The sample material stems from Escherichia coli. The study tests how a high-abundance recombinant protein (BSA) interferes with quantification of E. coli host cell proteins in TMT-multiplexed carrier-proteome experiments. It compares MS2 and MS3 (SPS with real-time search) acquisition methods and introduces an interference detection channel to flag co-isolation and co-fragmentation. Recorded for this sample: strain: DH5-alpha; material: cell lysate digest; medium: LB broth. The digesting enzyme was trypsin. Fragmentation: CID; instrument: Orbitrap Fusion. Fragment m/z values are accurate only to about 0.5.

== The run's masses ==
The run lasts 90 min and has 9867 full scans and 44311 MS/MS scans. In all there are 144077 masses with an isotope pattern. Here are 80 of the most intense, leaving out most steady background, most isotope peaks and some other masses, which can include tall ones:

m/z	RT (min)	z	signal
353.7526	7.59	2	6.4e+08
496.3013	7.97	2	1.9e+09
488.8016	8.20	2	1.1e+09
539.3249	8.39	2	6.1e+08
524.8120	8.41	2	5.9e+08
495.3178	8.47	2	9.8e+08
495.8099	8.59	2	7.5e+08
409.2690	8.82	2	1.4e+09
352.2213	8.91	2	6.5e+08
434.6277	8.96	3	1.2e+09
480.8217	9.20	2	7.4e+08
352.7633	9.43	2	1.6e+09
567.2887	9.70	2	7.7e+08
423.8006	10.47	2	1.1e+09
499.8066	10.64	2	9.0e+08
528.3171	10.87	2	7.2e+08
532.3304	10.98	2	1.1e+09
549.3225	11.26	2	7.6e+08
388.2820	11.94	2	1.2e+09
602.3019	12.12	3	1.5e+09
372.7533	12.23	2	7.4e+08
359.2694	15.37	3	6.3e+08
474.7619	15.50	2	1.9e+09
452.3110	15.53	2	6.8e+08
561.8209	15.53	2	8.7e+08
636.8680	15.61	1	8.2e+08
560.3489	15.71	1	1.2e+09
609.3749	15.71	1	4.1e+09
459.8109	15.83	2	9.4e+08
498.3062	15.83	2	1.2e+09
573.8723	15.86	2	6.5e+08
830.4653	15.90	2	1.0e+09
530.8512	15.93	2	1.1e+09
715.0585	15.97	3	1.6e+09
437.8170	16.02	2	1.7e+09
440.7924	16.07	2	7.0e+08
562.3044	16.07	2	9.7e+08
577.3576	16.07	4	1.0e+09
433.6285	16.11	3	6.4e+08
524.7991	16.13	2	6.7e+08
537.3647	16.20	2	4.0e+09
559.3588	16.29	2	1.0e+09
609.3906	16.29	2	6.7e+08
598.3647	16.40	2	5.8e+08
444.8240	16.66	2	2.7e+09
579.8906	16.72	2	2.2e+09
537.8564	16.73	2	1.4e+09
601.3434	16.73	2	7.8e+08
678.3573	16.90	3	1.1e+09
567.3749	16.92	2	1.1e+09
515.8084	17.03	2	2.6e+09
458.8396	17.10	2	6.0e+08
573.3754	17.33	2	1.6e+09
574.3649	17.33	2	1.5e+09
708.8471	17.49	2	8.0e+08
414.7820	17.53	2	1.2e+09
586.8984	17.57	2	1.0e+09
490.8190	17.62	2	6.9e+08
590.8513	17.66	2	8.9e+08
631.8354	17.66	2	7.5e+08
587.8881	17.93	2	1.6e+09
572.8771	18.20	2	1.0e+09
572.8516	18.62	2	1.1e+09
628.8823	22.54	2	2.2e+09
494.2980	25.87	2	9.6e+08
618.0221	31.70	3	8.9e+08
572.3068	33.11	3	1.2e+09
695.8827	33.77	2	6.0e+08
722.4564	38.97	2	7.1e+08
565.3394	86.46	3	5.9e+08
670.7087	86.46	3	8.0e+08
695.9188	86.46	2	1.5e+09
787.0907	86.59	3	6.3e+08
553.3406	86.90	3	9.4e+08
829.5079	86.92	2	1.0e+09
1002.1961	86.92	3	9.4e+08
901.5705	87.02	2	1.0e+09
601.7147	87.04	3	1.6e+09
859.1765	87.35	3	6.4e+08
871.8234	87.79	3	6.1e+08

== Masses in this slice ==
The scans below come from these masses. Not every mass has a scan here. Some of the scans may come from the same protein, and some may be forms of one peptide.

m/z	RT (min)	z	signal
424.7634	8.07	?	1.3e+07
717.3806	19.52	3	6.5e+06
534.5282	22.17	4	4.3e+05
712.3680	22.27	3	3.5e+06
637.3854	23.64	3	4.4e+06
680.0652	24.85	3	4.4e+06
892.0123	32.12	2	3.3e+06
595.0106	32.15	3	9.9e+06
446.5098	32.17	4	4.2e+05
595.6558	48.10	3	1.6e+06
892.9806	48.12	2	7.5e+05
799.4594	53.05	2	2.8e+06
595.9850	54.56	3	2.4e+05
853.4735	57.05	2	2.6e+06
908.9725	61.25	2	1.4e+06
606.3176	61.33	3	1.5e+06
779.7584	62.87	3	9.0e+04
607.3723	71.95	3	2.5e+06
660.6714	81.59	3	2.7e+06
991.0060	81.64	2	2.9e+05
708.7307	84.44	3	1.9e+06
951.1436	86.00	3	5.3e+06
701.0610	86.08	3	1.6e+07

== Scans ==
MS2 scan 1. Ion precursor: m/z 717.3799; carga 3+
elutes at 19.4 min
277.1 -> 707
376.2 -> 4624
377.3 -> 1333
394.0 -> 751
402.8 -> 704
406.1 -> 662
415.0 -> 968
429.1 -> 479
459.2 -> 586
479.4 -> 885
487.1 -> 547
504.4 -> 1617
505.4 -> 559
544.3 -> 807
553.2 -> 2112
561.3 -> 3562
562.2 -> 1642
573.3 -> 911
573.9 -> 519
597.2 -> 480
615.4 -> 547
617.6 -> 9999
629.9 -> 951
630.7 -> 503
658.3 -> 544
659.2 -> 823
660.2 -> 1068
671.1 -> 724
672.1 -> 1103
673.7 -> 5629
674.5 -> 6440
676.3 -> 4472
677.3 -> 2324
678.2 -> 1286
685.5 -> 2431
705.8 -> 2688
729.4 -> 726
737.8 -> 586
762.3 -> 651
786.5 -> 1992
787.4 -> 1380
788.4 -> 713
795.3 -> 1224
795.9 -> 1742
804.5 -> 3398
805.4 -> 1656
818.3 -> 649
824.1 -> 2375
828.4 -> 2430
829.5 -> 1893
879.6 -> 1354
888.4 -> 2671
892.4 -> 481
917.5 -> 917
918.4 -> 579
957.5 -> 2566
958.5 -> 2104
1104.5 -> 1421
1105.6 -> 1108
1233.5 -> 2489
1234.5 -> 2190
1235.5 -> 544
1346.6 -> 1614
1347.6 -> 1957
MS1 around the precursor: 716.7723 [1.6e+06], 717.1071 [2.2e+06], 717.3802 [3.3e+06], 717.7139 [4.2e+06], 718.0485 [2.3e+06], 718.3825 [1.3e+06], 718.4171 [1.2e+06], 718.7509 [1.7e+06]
Possible identities:
- [TMT6plex]-AEGQNVEFEIQDGQK[TMT6plex]	0.99
From: Cold shock-like protein CspC (cspC, P0A9Y8)
What each peak is:
ion	m/z
y1	376.2
y2	504.4
y3	561.3
y4	676.3
y5	804.5
y5^2+	402.8
y6	917.5
b3	487.1
b4	615.4
b5	729.4
b6	828.4
b7	957.5
b7^2+	479.4
b8	1104.5
b8^2+	553.2
b9	1233.5
b9^2+	617.6
b10	1346.6
b10^2+	673.7
b11^2+	737.8
b12^2+	795.3
b14^2+	888.4
y4-18	658.3
y4-17	659.2
y1 isotope	377.3
y2 isotope	505.4
y3 isotope	562.2
y4 isotope	677.3
y5 isotope	805.4
y6 isotope	918.4
b8 isotope	1105.6
b9 isotope	1234.5

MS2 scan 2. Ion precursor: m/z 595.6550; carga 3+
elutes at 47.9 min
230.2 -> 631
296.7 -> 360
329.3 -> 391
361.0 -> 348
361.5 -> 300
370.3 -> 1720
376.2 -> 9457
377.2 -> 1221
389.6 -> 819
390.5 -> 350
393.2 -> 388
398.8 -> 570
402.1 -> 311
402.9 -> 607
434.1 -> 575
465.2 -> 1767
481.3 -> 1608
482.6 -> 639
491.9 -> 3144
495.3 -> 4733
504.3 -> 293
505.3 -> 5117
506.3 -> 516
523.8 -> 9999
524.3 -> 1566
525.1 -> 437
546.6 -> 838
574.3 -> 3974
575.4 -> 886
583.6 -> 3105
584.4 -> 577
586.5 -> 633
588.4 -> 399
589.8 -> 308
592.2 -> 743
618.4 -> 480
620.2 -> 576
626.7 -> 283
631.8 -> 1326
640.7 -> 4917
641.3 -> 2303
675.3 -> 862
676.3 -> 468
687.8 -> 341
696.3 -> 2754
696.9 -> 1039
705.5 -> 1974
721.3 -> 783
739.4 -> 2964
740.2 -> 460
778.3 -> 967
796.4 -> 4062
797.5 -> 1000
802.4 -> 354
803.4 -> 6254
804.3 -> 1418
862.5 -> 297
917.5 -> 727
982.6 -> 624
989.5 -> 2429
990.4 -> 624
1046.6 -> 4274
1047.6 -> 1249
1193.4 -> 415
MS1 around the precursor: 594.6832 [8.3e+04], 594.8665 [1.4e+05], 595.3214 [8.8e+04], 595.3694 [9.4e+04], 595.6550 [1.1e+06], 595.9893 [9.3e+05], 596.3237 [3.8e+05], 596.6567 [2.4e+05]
Possible identities:
- [TMT6plex]-NMVTQWGFSEK[TMT6plex]	0.99
From: ATP-dependent zinc metalloprotease FtsH (ftsH, Q8X9L0)
What each peak is:
ion	m/z
y1	376.2
y2	505.3
y3	592.2
y3^2+	296.7
y4	739.4
y4^2+	370.3
y5	796.4
y5^2+	398.8
y6	982.6
y6^2+	491.9
b3	574.3
b4	675.3
b5	803.4
b5^2+	402.1
b6	989.5
b6^2+	495.3
b7	1046.6
b7^2+	523.8
b9^2+	640.7
b10^2+	705.5
y5-18^2+	389.6
b5-18^2+	393.2
b8-18^2+	588.4
b9-18^2+	631.8
b10-18^2+	696.3
y1 isotope	377.2
y2 isotope	506.3
b3 isotope	575.4
b4 isotope	676.3
y4 isotope	740.2
y5 isotope	797.5
b5 isotope	804.3
b6 isotope	990.4
b7 isotope	1047.6

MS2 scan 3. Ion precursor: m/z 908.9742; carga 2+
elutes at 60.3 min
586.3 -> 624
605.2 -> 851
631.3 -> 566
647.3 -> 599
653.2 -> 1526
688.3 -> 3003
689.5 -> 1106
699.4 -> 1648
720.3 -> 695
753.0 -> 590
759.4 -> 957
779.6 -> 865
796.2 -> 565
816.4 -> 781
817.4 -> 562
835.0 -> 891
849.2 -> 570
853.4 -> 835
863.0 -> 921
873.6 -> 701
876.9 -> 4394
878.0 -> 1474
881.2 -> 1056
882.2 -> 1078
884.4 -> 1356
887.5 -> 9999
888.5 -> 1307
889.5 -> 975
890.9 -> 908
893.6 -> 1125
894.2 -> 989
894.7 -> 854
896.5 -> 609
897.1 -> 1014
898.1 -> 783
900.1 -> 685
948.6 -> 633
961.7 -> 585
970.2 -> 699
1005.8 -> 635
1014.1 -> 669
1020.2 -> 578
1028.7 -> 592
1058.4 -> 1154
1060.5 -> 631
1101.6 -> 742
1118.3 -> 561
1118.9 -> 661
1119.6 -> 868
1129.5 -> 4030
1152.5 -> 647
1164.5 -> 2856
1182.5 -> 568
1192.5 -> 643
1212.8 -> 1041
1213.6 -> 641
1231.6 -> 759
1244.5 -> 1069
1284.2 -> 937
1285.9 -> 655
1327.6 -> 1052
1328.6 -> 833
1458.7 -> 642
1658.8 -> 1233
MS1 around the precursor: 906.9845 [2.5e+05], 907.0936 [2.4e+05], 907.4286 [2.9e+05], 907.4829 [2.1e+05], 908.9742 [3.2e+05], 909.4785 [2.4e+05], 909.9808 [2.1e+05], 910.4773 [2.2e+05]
Possible identities:
- [TMT6plex]-ETIDAPQIDDLMAR	0.99
From: ATP-dependent zinc metalloprotease FtsH (ftsH, Q8X9L0)
What each peak is:
ion	m/z
y5	605.2
y6	720.3
y9	1058.4
y10	1129.5
y11	1244.5
y13	1458.7
b4	688.3
b5	759.4
b10	1327.6
y7-17	816.4
precursor-18^2+	900.1
b10 isotope	1328.6

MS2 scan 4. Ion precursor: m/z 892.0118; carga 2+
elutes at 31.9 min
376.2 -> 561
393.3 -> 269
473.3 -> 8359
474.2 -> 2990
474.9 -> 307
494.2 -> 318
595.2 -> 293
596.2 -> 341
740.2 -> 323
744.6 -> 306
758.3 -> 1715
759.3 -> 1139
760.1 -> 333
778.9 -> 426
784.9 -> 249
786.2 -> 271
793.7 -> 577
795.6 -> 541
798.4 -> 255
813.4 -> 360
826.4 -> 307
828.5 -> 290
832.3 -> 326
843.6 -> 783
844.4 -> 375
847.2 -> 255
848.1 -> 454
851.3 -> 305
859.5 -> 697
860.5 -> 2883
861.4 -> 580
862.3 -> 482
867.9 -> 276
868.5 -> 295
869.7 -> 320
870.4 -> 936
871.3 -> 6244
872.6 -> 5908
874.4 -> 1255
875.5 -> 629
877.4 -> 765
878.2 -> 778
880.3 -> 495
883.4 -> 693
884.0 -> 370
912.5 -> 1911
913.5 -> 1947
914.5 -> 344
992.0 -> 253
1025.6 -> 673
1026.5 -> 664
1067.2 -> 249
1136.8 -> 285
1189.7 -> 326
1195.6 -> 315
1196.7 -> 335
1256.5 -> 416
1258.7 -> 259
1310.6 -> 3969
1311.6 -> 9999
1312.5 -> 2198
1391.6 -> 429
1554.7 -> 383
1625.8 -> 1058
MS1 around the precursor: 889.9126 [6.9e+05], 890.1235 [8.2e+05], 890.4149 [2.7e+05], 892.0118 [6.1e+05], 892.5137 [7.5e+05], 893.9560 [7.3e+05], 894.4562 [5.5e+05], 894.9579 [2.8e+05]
Possible identities:
- [TMT6plex]-YTTYIPVQDPK[TMT6plex]	0.99
From: ATP-dependent zinc metalloprotease FtsH (ftsH, Q8X9L0)
What each peak is:
ion	m/z
y1	376.2
y2	473.3
y6	912.5
y7	1025.6
b1	393.3
b2	494.2
b3	595.2
b4	758.3
b5	871.3
b8	1195.6
b9	1310.6
y5-17	798.4
b4-18	740.2
y2 isotope	474.2

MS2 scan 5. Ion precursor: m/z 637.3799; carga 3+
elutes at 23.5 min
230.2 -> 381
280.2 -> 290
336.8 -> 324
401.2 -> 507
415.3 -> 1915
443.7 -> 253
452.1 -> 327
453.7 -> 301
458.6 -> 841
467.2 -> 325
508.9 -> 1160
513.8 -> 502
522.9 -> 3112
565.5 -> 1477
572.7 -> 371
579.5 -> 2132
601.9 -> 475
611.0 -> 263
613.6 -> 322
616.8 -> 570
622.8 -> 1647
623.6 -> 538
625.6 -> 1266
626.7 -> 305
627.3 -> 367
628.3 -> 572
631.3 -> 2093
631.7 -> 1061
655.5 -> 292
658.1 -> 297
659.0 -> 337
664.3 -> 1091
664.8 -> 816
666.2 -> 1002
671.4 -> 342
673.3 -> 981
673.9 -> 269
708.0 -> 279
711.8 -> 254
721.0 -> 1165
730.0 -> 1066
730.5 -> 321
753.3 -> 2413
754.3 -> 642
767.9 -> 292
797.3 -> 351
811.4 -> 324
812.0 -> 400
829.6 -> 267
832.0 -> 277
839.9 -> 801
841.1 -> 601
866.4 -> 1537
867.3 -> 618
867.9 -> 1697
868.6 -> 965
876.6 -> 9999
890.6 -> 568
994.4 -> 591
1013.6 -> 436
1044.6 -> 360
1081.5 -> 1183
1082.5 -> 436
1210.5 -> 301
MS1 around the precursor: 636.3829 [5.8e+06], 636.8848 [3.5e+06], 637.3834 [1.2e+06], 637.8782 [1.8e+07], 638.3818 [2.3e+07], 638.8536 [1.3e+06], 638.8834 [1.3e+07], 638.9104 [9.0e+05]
Possible identities:
- [TMT6plex]-K[TMT6plex]LESQISTLYGGR	0.99
From: ATP-dependent zinc metalloprotease FtsH (ftsH, Q8X9L0)
What each peak is:
ion	m/z
y4	452.1
y6	666.2
y7	753.3
y8	866.4
y9	994.4
y10	1081.5
y11	1210.5
b3	829.6
b3^2+	415.3
b4^2+	458.6
b5	1044.6
b5^2+	522.9
b6^2+	579.5
b7^2+	622.8
b8^2+	673.3
b9^2+	730.0
b11^2+	839.9
b12^2+	868.6
b8-18^2+	664.3
b9-18^2+	721.0
precursor-18^3+	631.3
y7 isotope	754.3
y8 isotope	867.3
y10 isotope	1082.5

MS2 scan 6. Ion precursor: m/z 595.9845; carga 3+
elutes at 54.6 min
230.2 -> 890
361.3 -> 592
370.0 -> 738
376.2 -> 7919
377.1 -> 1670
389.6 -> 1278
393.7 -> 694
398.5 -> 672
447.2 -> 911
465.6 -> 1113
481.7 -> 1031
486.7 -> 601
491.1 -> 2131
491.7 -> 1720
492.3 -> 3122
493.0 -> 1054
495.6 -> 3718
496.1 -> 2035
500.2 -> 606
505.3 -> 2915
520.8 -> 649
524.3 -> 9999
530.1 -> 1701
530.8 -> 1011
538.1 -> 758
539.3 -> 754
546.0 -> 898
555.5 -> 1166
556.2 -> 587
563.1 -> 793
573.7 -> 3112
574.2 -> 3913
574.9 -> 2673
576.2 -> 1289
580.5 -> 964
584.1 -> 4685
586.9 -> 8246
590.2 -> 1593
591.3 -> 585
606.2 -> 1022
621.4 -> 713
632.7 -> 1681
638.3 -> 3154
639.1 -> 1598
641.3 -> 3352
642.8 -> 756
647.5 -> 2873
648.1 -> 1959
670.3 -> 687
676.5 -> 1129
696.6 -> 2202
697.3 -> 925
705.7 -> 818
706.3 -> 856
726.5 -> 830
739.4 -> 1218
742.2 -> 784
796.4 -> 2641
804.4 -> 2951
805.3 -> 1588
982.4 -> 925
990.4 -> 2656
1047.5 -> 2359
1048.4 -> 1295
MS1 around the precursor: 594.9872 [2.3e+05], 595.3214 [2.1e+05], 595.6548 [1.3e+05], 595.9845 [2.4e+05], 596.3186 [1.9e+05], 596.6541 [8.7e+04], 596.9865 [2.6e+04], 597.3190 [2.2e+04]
Compared with scan 2, the neutral mass is about 0.99 Da heavier. The peaks in common include scan 2's b6^2+, b10^2+, y1, y2, y4, y5, y6 and y6^2+.
Possible identities:
- [TMT6plex]-N[Deamidated]MVTQWGFSEK[TMT6plex]	0.85
- [TMT6plex]-NMVTQ[Deamidated]WGFSEK[TMT6plex]	0.10
The site of the modification is ambiguous.
From: ATP-dependent zinc metalloprotease FtsH (ftsH, Q8X9L0)
What each peak is (first sequence):
ion	m/z
y1	376.2
y2	505.3
y4	739.4
y5	796.4
y6	982.4
y6^2+	492.3
y8^2+	606.2
b5	804.4
b6	990.4
b6^2+	495.6
b7	1047.5
b7^2+	524.3
b9^2+	641.3
b10^2+	705.7
b5-18^2+	393.7
b6-18^2+	486.7
precursor-18^3+	590.2
y1 isotope	377.1
b5 isotope	805.3
b7 isotope	1048.4

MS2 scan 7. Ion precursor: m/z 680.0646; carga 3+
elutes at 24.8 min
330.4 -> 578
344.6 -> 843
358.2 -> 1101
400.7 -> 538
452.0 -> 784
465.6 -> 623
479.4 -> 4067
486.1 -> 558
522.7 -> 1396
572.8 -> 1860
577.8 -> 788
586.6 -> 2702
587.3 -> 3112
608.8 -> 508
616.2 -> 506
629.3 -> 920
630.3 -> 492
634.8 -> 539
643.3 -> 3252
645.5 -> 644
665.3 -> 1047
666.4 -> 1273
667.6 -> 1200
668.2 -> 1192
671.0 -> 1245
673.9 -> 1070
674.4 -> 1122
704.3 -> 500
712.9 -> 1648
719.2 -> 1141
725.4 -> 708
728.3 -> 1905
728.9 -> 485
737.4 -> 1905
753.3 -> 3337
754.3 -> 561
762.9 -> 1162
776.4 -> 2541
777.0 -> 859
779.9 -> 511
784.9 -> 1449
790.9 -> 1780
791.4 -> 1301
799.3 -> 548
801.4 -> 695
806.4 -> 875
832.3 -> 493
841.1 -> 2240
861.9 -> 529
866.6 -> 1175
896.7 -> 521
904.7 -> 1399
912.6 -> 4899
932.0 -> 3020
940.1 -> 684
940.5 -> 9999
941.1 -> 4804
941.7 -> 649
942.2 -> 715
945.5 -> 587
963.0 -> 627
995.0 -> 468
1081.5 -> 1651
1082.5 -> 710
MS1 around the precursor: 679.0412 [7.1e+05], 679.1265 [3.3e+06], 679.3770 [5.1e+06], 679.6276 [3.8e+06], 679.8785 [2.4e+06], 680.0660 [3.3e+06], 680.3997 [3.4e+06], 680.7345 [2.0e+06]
Compared with scan 5, the neutral mass is about 128.05 Da heavier. Recurring here: that scan's y6, y7 and y10. Shifted by that mass, divided by the ion's charge: scan 5's b3^2+ to 479.4 (b4^2+ here), b4^2+ to 522.7 (b5^2+ here), b5^2+ to 587.3 (b6^2+ here), b6^2+ to 643.3 (b7^2+ here), b8^2+ to 737.4 (b9^2+ here).
Possible identities:
- [TMT6plex]-QK[TMT6plex]LESQISTLYGGR	0.99
From: ATP-dependent zinc metalloprotease FtsH (ftsH, Q8X9L0)
What each peak is:
ion	m/z
y6	666.4
y7	753.3
y10	1081.5
y13^2+	841.1
b1	358.2
b4^2+	479.4
b5^2+	522.7
b6^2+	587.3
b7^2+	643.3
b9^2+	737.4
b4-17	940.5
b10-18^2+	784.9
y8 or b11-18^2+	866.6
precursor-18^3+	674.4
y7 isotope	754.3
y10 isotope	1082.5

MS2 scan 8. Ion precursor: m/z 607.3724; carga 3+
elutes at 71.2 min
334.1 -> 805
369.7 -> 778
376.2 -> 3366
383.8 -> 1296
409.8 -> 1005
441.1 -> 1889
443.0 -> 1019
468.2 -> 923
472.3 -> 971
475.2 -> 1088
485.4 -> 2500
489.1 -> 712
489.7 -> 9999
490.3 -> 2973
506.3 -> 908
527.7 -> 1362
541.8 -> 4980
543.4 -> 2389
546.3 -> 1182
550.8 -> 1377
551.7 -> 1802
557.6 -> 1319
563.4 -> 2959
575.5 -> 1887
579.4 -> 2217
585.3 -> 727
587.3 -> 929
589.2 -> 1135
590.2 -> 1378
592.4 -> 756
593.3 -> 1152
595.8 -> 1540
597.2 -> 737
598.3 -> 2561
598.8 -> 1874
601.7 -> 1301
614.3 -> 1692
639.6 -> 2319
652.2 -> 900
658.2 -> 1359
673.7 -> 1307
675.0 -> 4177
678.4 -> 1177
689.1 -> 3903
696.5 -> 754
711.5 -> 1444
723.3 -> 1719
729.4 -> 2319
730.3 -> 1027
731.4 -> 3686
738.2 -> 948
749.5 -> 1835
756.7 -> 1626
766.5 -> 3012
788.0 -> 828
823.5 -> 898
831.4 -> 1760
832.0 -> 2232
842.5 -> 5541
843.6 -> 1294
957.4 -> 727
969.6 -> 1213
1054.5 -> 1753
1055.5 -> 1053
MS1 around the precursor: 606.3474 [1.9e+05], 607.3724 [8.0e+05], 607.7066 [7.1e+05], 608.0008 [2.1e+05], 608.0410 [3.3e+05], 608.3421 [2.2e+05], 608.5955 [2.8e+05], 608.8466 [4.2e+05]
Possible identities:
- [TMT6plex]-RVPLAPDIDAAIIAR	0.99
From: ATP-dependent zinc metalloprotease FtsH (ftsH, Q8X9L0)
What each peak is:
ion	m/z
y4	472.3
y5	543.4
y6	614.3
y7	729.4
y8	842.5
y9	957.4
y10	1054.5
y10^2+	527.7
y11^2+	563.4
b2	485.4
b5	766.5
b5^2+	383.8
b7^2+	489.7
b8^2+	546.3
b10^2+	639.6
b11^2+	675.0
b12^2+	731.4
b13^2+	788.0
b14^2+	823.5
y6-17	597.2
b5-17	749.5
precursor-18^3+	601.7
y7 isotope	730.3
y8 isotope	843.6
y10 isotope	1055.5

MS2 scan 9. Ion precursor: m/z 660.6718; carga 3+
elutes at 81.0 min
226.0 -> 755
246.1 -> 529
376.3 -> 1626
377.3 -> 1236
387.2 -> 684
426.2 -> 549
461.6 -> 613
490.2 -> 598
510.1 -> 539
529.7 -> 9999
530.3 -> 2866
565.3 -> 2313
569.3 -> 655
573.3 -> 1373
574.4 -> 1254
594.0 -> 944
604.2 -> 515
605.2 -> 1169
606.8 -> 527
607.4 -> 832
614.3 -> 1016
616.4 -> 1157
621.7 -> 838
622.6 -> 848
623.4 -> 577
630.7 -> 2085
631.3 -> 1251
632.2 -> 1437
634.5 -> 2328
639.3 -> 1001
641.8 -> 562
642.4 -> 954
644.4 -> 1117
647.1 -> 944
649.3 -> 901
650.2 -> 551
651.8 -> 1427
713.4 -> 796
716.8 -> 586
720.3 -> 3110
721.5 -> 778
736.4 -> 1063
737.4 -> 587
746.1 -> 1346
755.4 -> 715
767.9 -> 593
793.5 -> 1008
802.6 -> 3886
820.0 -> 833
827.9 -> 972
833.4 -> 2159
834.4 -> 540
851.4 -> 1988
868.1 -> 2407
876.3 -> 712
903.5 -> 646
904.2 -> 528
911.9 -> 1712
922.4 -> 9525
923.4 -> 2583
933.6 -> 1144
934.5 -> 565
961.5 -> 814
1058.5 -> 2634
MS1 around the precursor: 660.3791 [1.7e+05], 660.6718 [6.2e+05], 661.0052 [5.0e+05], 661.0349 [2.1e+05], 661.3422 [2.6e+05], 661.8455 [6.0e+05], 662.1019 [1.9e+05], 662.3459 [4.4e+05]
Compared with scan 3, this peptide measures about 163.06 Da heavier. Recurring here: that scan's y5, y6 and y9. Moved by the same mass: that scan's b4 to 851.4 (b5 here), b5 to 922.4 (b6 here).
Possible identities:
- [TMT6plex]-YETIDAPQIDDLMAR	0.99
From: ATP-dependent zinc metalloprotease FtsH (ftsH, Q8X9L0)
What each peak is:
ion	m/z
y2	246.1
y4	490.2
y5	605.2
y6	720.3
y7	833.4
y8	961.5
y9	1058.5
y9^2+	529.7
b4	736.4
b5	851.4
b6	922.4
b9^2+	630.7
b11^2+	746.1
b12^2+	802.6
b13^2+	868.1
b14^2+	903.5
b12-18^2+	793.5
y10^2+ or b8-18^2+	565.3
y6 isotope	721.5
b4 isotope	737.4
y7 isotope	834.4
b6 isotope	923.4

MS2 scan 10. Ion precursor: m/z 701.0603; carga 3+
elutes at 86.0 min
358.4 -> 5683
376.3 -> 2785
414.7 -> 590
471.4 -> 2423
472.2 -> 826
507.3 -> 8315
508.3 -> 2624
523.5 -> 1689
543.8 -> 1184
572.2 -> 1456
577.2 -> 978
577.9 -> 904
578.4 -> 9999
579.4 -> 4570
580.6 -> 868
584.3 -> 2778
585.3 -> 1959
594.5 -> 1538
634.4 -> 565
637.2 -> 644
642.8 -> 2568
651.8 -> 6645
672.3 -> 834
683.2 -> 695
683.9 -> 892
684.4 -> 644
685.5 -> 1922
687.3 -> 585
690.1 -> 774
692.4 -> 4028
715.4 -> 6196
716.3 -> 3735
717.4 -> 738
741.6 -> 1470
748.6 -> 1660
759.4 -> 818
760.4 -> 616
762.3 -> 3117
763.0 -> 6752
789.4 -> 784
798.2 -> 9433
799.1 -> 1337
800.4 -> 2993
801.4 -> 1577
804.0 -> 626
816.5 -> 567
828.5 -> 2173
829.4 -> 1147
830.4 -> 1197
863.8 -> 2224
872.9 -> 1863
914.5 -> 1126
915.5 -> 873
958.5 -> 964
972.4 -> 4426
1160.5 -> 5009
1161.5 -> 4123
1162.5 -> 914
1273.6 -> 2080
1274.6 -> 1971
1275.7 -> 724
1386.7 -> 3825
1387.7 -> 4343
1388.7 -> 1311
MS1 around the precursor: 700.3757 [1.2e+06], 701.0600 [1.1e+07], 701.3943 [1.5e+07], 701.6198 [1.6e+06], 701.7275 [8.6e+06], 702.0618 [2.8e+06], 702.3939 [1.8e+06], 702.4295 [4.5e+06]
Possible identities:
- [TMT6plex]-QLLTDNMDILHAMK[TMT6plex]	0.99
From: ATP-dependent zinc metalloprotease FtsH (ftsH, Q8X9L0)
What each peak is:
ion	m/z
y1	376.3
y2	507.3
y3	578.4
y4	715.4
y5	828.5
y5^2+	414.7
y8^2+	594.5
y9^2+	651.8
y11^2+	759.4
y13^2+	872.9
b3	584.3
b4	685.5
b5	800.4
b6	914.5
b7^2+	523.5
b8	1160.5
b9	1273.6
b9^2+	637.2
b10	1386.7
b11^2+	762.3
b12^2+	798.2
b1 or y4^2+	358.4
b2 or y6^2+	471.4
y2 isotope	508.3
y3 isotope	579.4
y4 isotope	716.3
b5 isotope	801.4
y5 isotope	829.4
b8 isotope	1161.5
b9 isotope	1274.6

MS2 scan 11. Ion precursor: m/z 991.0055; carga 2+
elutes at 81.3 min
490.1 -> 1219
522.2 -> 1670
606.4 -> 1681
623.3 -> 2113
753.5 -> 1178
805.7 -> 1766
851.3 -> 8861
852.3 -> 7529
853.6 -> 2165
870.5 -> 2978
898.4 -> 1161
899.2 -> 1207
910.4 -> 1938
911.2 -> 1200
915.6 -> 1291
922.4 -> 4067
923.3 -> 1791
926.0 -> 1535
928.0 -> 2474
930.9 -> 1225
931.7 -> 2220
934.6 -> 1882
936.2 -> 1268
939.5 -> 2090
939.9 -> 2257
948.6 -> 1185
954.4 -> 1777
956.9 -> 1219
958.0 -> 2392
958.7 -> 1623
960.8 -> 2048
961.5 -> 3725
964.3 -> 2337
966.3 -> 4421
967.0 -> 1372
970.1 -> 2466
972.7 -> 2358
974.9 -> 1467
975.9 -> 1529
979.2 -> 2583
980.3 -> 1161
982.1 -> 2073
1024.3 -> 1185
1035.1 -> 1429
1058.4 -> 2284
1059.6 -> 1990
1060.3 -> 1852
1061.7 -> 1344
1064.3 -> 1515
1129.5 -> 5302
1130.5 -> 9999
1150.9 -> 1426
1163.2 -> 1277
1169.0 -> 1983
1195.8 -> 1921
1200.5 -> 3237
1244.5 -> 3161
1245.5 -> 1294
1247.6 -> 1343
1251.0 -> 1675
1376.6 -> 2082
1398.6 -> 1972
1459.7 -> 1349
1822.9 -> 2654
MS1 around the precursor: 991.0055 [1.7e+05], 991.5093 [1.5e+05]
Relative to scan 9, the neutral mass is about 1.00 Da heavier. Shared peaks include scan 9's b5, b6 and y4.
Possible identities:
- [TMT6plex]-YETIDAPQ[Deamidated]IDDLMAR	0.55
- [TMT6plex]-YETIDAPQIDDLMAR at M+1	0.35
The 1 Da shift has two readings: isotope or deamidation.
From: ATP-dependent zinc metalloprotease FtsH (ftsH, Q8X9L0)
What each peak is (first sequence):
ion	m/z
y4	490.1
y10	1130.5
y11	1245.5
y13	1459.7
b2	522.2
b3	623.3
b5	851.3
b6	922.4
b10	1376.6
b9-17	1244.5
precursor-18^2+	982.1
b6 isotope	923.3

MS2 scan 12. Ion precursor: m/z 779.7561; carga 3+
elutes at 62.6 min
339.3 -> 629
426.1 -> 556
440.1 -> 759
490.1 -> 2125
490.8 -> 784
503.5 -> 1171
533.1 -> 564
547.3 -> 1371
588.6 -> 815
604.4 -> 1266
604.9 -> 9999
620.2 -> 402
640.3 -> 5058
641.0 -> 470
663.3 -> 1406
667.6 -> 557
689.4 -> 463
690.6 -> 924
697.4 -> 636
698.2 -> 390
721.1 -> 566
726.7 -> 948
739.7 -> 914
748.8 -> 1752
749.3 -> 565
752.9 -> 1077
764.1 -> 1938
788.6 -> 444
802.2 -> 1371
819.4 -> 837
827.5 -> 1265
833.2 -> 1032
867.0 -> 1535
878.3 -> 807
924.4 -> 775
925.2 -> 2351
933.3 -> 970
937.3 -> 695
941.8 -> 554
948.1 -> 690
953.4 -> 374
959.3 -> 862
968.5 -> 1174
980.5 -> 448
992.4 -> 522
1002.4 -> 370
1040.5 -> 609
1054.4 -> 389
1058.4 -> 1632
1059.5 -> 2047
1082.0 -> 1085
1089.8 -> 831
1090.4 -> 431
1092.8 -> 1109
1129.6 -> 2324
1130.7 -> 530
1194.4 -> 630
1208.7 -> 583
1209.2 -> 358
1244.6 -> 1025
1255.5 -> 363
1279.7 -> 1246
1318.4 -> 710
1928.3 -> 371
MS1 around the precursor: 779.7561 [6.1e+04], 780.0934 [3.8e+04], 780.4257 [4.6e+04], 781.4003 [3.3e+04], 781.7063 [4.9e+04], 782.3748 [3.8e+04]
Compared with scan 9, the neutral mass is about 357.25 Da heavier. Shared peaks include scan 9's y4, y7 and y9. Moved by the same mass, divided by the ion's charge: scan 9's b5 to 1208.7 (b6 here), b6 to 1279.7 (b7 here), b11^2+ to 924.4 (b12^2+ here), b14^2+ to 1082.0 (b15^2+ here).
Possible identities:
- [TMT6plex]-K[TMT6plex]YETIDAPQIDDLMAR	0.99
From: ATP-dependent zinc metalloprotease FtsH (ftsH, Q8X9L0)
What each peak is:
ion	m/z
y4	490.1
y7	833.2
y9	1058.4
y10	1129.6
y11	1244.6
b3^2+	440.1
b4	980.5
b4^2+	490.8
b5^2+	547.3
b6	1208.7
b7	1279.7
b7^2+	640.3
b9^2+	752.9
b12^2+	924.4
b15^2+	1082.0
y9-18	1040.5
b6^2+ or y5	604.9
b11^2+ or y15-18^2+	867.0
y10 isotope	1130.7

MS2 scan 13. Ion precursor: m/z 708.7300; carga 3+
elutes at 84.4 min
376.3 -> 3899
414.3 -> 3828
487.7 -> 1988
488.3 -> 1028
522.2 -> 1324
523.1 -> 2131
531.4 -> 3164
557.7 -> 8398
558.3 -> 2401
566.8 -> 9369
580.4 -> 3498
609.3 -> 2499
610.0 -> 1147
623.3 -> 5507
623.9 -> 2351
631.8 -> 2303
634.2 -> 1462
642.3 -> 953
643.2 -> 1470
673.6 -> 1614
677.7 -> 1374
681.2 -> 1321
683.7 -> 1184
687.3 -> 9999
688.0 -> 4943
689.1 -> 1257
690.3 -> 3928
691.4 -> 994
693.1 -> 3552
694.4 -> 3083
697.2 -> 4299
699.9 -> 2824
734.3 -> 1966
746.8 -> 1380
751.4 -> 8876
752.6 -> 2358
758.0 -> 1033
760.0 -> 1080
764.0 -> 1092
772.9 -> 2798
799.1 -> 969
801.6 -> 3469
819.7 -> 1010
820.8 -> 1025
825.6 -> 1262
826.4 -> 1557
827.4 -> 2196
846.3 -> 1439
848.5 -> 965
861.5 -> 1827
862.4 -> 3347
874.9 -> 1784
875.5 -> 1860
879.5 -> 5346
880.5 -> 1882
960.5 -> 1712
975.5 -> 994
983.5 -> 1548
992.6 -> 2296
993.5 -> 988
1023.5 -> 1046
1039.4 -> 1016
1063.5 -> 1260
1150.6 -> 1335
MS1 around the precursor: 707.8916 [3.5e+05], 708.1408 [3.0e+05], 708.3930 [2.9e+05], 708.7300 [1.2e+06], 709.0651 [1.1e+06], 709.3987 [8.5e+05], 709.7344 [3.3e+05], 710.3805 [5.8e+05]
Possible identities:
- [TMT6plex]-DVFVHFSAIQGNGFK[TMT6plex]	0.99
From: Cold shock-like protein CspC (cspC, P0A9Y8)
What each peak is:
ion	m/z
y1	376.3
y3	580.4
y4	694.4
y5	751.4
y6	879.5
y7	992.6
y9	1150.6
b4	690.3
b5	827.4
b5^2+	414.3
b7^2+	531.4
b8^2+	566.8
b9^2+	623.3
b10^2+	687.3
b12^2+	772.9
b13^2+	801.6
b14^2+	874.9
y5-17	734.3
y6-18	861.5
y6-17	862.4
y7-17	975.5
b7-18^2+	522.2
b12-18^2+	764.0
b4 isotope	691.4
y5 isotope	752.6
y6 isotope	880.5
y7 isotope	993.5

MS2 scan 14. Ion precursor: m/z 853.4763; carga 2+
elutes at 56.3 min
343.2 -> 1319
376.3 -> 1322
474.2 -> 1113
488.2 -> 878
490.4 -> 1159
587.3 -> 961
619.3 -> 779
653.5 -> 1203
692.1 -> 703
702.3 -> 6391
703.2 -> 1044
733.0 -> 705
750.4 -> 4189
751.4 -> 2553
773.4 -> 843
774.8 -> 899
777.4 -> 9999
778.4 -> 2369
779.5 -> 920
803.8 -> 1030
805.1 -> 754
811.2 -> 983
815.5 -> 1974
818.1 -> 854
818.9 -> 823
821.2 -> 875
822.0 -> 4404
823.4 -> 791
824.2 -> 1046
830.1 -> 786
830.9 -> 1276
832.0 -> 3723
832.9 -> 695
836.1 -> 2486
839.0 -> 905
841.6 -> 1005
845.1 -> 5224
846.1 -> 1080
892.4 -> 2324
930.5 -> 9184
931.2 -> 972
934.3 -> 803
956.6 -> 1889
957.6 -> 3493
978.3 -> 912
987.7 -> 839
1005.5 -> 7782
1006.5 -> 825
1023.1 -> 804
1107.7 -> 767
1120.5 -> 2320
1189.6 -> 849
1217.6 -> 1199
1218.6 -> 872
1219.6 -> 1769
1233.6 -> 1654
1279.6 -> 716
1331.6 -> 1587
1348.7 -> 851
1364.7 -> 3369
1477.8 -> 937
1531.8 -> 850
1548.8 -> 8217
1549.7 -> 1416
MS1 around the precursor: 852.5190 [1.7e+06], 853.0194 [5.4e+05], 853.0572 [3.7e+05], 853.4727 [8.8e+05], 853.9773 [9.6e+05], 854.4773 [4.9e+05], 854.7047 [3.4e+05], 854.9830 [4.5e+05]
Possible identities:
- [TMT6plex]-EEFDVQTQVLLR	0.50
From: Ubiquinone biosynthesis accessory factor UbiK (ubiK, Q46868), if the peptide is right
What each peak is:
ion	m/z
y8	956.6
b2	488.2
b4	750.4
b11	1531.8
b8-17	1189.6
b4 isotope	751.4

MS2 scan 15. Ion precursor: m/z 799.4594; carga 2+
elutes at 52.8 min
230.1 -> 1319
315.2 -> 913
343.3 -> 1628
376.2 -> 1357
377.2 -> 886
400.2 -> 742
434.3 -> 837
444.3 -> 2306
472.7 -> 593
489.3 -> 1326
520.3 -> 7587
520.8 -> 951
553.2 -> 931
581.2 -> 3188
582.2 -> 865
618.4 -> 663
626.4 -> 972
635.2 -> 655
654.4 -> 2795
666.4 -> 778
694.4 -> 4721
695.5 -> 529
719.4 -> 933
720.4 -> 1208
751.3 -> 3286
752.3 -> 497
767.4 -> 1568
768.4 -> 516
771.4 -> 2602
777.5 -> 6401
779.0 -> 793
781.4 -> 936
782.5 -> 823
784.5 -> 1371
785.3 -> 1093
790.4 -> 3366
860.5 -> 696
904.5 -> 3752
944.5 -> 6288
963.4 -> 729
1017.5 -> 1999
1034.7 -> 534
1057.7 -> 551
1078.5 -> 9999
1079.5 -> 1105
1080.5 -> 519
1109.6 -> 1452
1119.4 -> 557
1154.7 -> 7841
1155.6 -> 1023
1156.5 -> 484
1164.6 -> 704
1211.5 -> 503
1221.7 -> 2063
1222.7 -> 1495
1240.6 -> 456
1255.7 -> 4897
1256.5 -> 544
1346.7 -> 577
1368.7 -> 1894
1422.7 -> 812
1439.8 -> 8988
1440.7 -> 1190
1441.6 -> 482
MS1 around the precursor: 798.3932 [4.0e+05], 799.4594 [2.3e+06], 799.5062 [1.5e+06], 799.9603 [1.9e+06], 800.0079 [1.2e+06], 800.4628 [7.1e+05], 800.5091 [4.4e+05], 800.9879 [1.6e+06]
Possible identities:
- [TMT6plex]-FGFITPADGSK[TMT6plex]	0.99
From: Cold shock-like protein CspC (cspC, P0A9Y8)
What each peak is:
ion	m/z
y1	376.2
y3	520.3
y4	635.2
y7	904.5
y8	1017.5
y9	1164.6
y10	1221.7
b1	377.2
b2	434.3
b3	581.2
b4	694.4
b7	963.4
b8	1078.5
y4-17	618.4
a3	553.2
a4	666.4
a5	767.4
precursor-18^2+	790.4
b3 isotope	582.2
b4 isotope	695.5
b8 isotope	1079.5
y10 isotope	1222.7

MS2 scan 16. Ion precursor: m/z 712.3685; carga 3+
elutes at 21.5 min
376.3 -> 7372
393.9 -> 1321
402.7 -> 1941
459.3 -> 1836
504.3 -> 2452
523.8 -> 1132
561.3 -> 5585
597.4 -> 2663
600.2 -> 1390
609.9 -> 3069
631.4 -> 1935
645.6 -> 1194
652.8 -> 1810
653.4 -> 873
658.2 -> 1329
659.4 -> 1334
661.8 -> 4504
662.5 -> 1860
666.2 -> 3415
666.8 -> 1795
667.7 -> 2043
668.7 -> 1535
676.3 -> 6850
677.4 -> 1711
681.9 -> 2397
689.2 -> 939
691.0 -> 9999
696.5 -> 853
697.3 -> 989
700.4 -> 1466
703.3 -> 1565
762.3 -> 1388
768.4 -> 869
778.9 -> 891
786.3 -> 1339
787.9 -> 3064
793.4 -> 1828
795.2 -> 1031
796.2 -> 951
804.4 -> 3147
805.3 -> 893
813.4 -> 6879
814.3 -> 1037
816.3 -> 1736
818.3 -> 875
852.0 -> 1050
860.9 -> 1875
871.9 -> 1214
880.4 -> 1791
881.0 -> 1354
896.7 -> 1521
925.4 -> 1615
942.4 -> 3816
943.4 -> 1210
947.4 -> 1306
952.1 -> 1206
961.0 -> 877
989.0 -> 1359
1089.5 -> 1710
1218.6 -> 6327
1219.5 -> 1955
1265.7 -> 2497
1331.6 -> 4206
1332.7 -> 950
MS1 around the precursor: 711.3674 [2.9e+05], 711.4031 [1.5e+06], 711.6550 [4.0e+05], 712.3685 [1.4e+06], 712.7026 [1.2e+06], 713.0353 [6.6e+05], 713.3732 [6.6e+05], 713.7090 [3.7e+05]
Against scan 1, the neutral mass is about 15.03 Da lighter. Shared peaks include scan 1's y1, y2, y3, y4, y5 and y5^2+. Moved by the same mass: that scan's b4 to 600.2 (b6 here), b6 to 813.4 (b8 here), b7 to 942.4 (b9 here), b8 to 1089.5 (b10 here), b9 to 1218.6 (b11 here).
Possible identities:
- TLAEGQNVEFEIQDGQK[TMT6plex]	0.99
From: Cold shock-like protein CspC (cspC, P0A9Y8)
What each peak is:
ion	m/z
y1	376.3
y2	504.3
y3	561.3
y4	676.3
y5	804.4
y5^2+	402.7
y6^2+	459.3
y7^2+	523.8
y8^2+	597.4
y9^2+	661.8
y11^2+	768.4
y13^2+	860.9
y15^2+	961.0
b6	600.2
b8	813.4
b9	942.4
b10	1089.5
b11	1218.6
b11^2+	609.9
b12	1331.6
b12^2+	666.2
b14^2+	787.9
b15^2+	816.3
b16^2+	880.4
b7-17	697.3
b14-18^2+	778.9
y14^2+ or b9-17	925.4
y4 isotope	677.4
y5 isotope	805.3
b8 isotope	814.3
b9 isotope	943.4
b11 isotope	1219.5
b12 isotope	1332.7

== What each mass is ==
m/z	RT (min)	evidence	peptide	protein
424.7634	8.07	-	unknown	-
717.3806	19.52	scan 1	[TMT6plex]-AEGQNVEFEIQDGQK[TMT6plex]	cspC
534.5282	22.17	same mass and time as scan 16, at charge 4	TLAEGQNVEFEIQDGQK[TMT6plex]	cspC
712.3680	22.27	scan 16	TLAEGQNVEFEIQDGQK[TMT6plex]	cspC
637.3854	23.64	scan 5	[TMT6plex]-K[TMT6plex]LESQISTLYGGR	ftsH
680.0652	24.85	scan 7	[TMT6plex]-QK[TMT6plex]LESQISTLYGGR	ftsH
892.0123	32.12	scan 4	[TMT6plex]-YTTYIPVQDPK[TMT6plex]	ftsH
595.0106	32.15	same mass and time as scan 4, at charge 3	[TMT6plex]-YTTYIPVQDPK[TMT6plex]	ftsH
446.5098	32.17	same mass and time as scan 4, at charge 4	[TMT6plex]-YTTYIPVQDPK[TMT6plex]	ftsH
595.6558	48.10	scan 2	[TMT6plex]-NMVTQWGFSEK[TMT6plex]	ftsH
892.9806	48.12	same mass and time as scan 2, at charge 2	[TMT6plex]-NMVTQWGFSEK[TMT6plex]	ftsH
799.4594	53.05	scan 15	[TMT6plex]-FGFITPADGSK[TMT6plex]	cspC
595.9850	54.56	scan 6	[TMT6plex]-N[Deamidated]MVTQWGFSEK[TMT6plex] (site uncertain)	ftsH
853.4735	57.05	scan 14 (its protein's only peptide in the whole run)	[TMT6plex]-EEFDVQTQVLLR (uncertain)	ubiK, if the peptide is right (rests on one peptide)
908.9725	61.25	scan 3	[TMT6plex]-ETIDAPQIDDLMAR	ftsH
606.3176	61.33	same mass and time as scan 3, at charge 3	[TMT6plex]-ETIDAPQIDDLMAR	ftsH
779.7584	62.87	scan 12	[TMT6plex]-K[TMT6plex]YETIDAPQIDDLMAR	ftsH
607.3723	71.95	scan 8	[TMT6plex]-RVPLAPDIDAAIIAR	ftsH
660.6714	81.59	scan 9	[TMT6plex]-YETIDAPQIDDLMAR	ftsH
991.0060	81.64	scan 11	[TMT6plex]-YETIDAPQ[Deamidated]IDDLMAR (uncertain)	ftsH
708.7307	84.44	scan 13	[TMT6plex]-DVFVHFSAIQGNGFK[TMT6plex]	cspC
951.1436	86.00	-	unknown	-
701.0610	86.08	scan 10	[TMT6plex]-QLLTDNMDILHAMK[TMT6plex]	ftsH

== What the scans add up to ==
- Scans 1, 13, 15 and 16: 4 peptides of Cold shock-like protein CspC (cspC, P0A9Y8). These scans cover residues 17-59 of its 69 residues.
- Scans 2, 3, 4, 5, 6, 7, 8, 9, 10, 11 and 12: 9 peptides of ATP-dependent zinc metalloprotease FtsH (ftsH, Q8X9L0). These scans cover residues 66-76, 337-351, 460-473, 502-512, 562-575 and 580-595 of its 644 residues.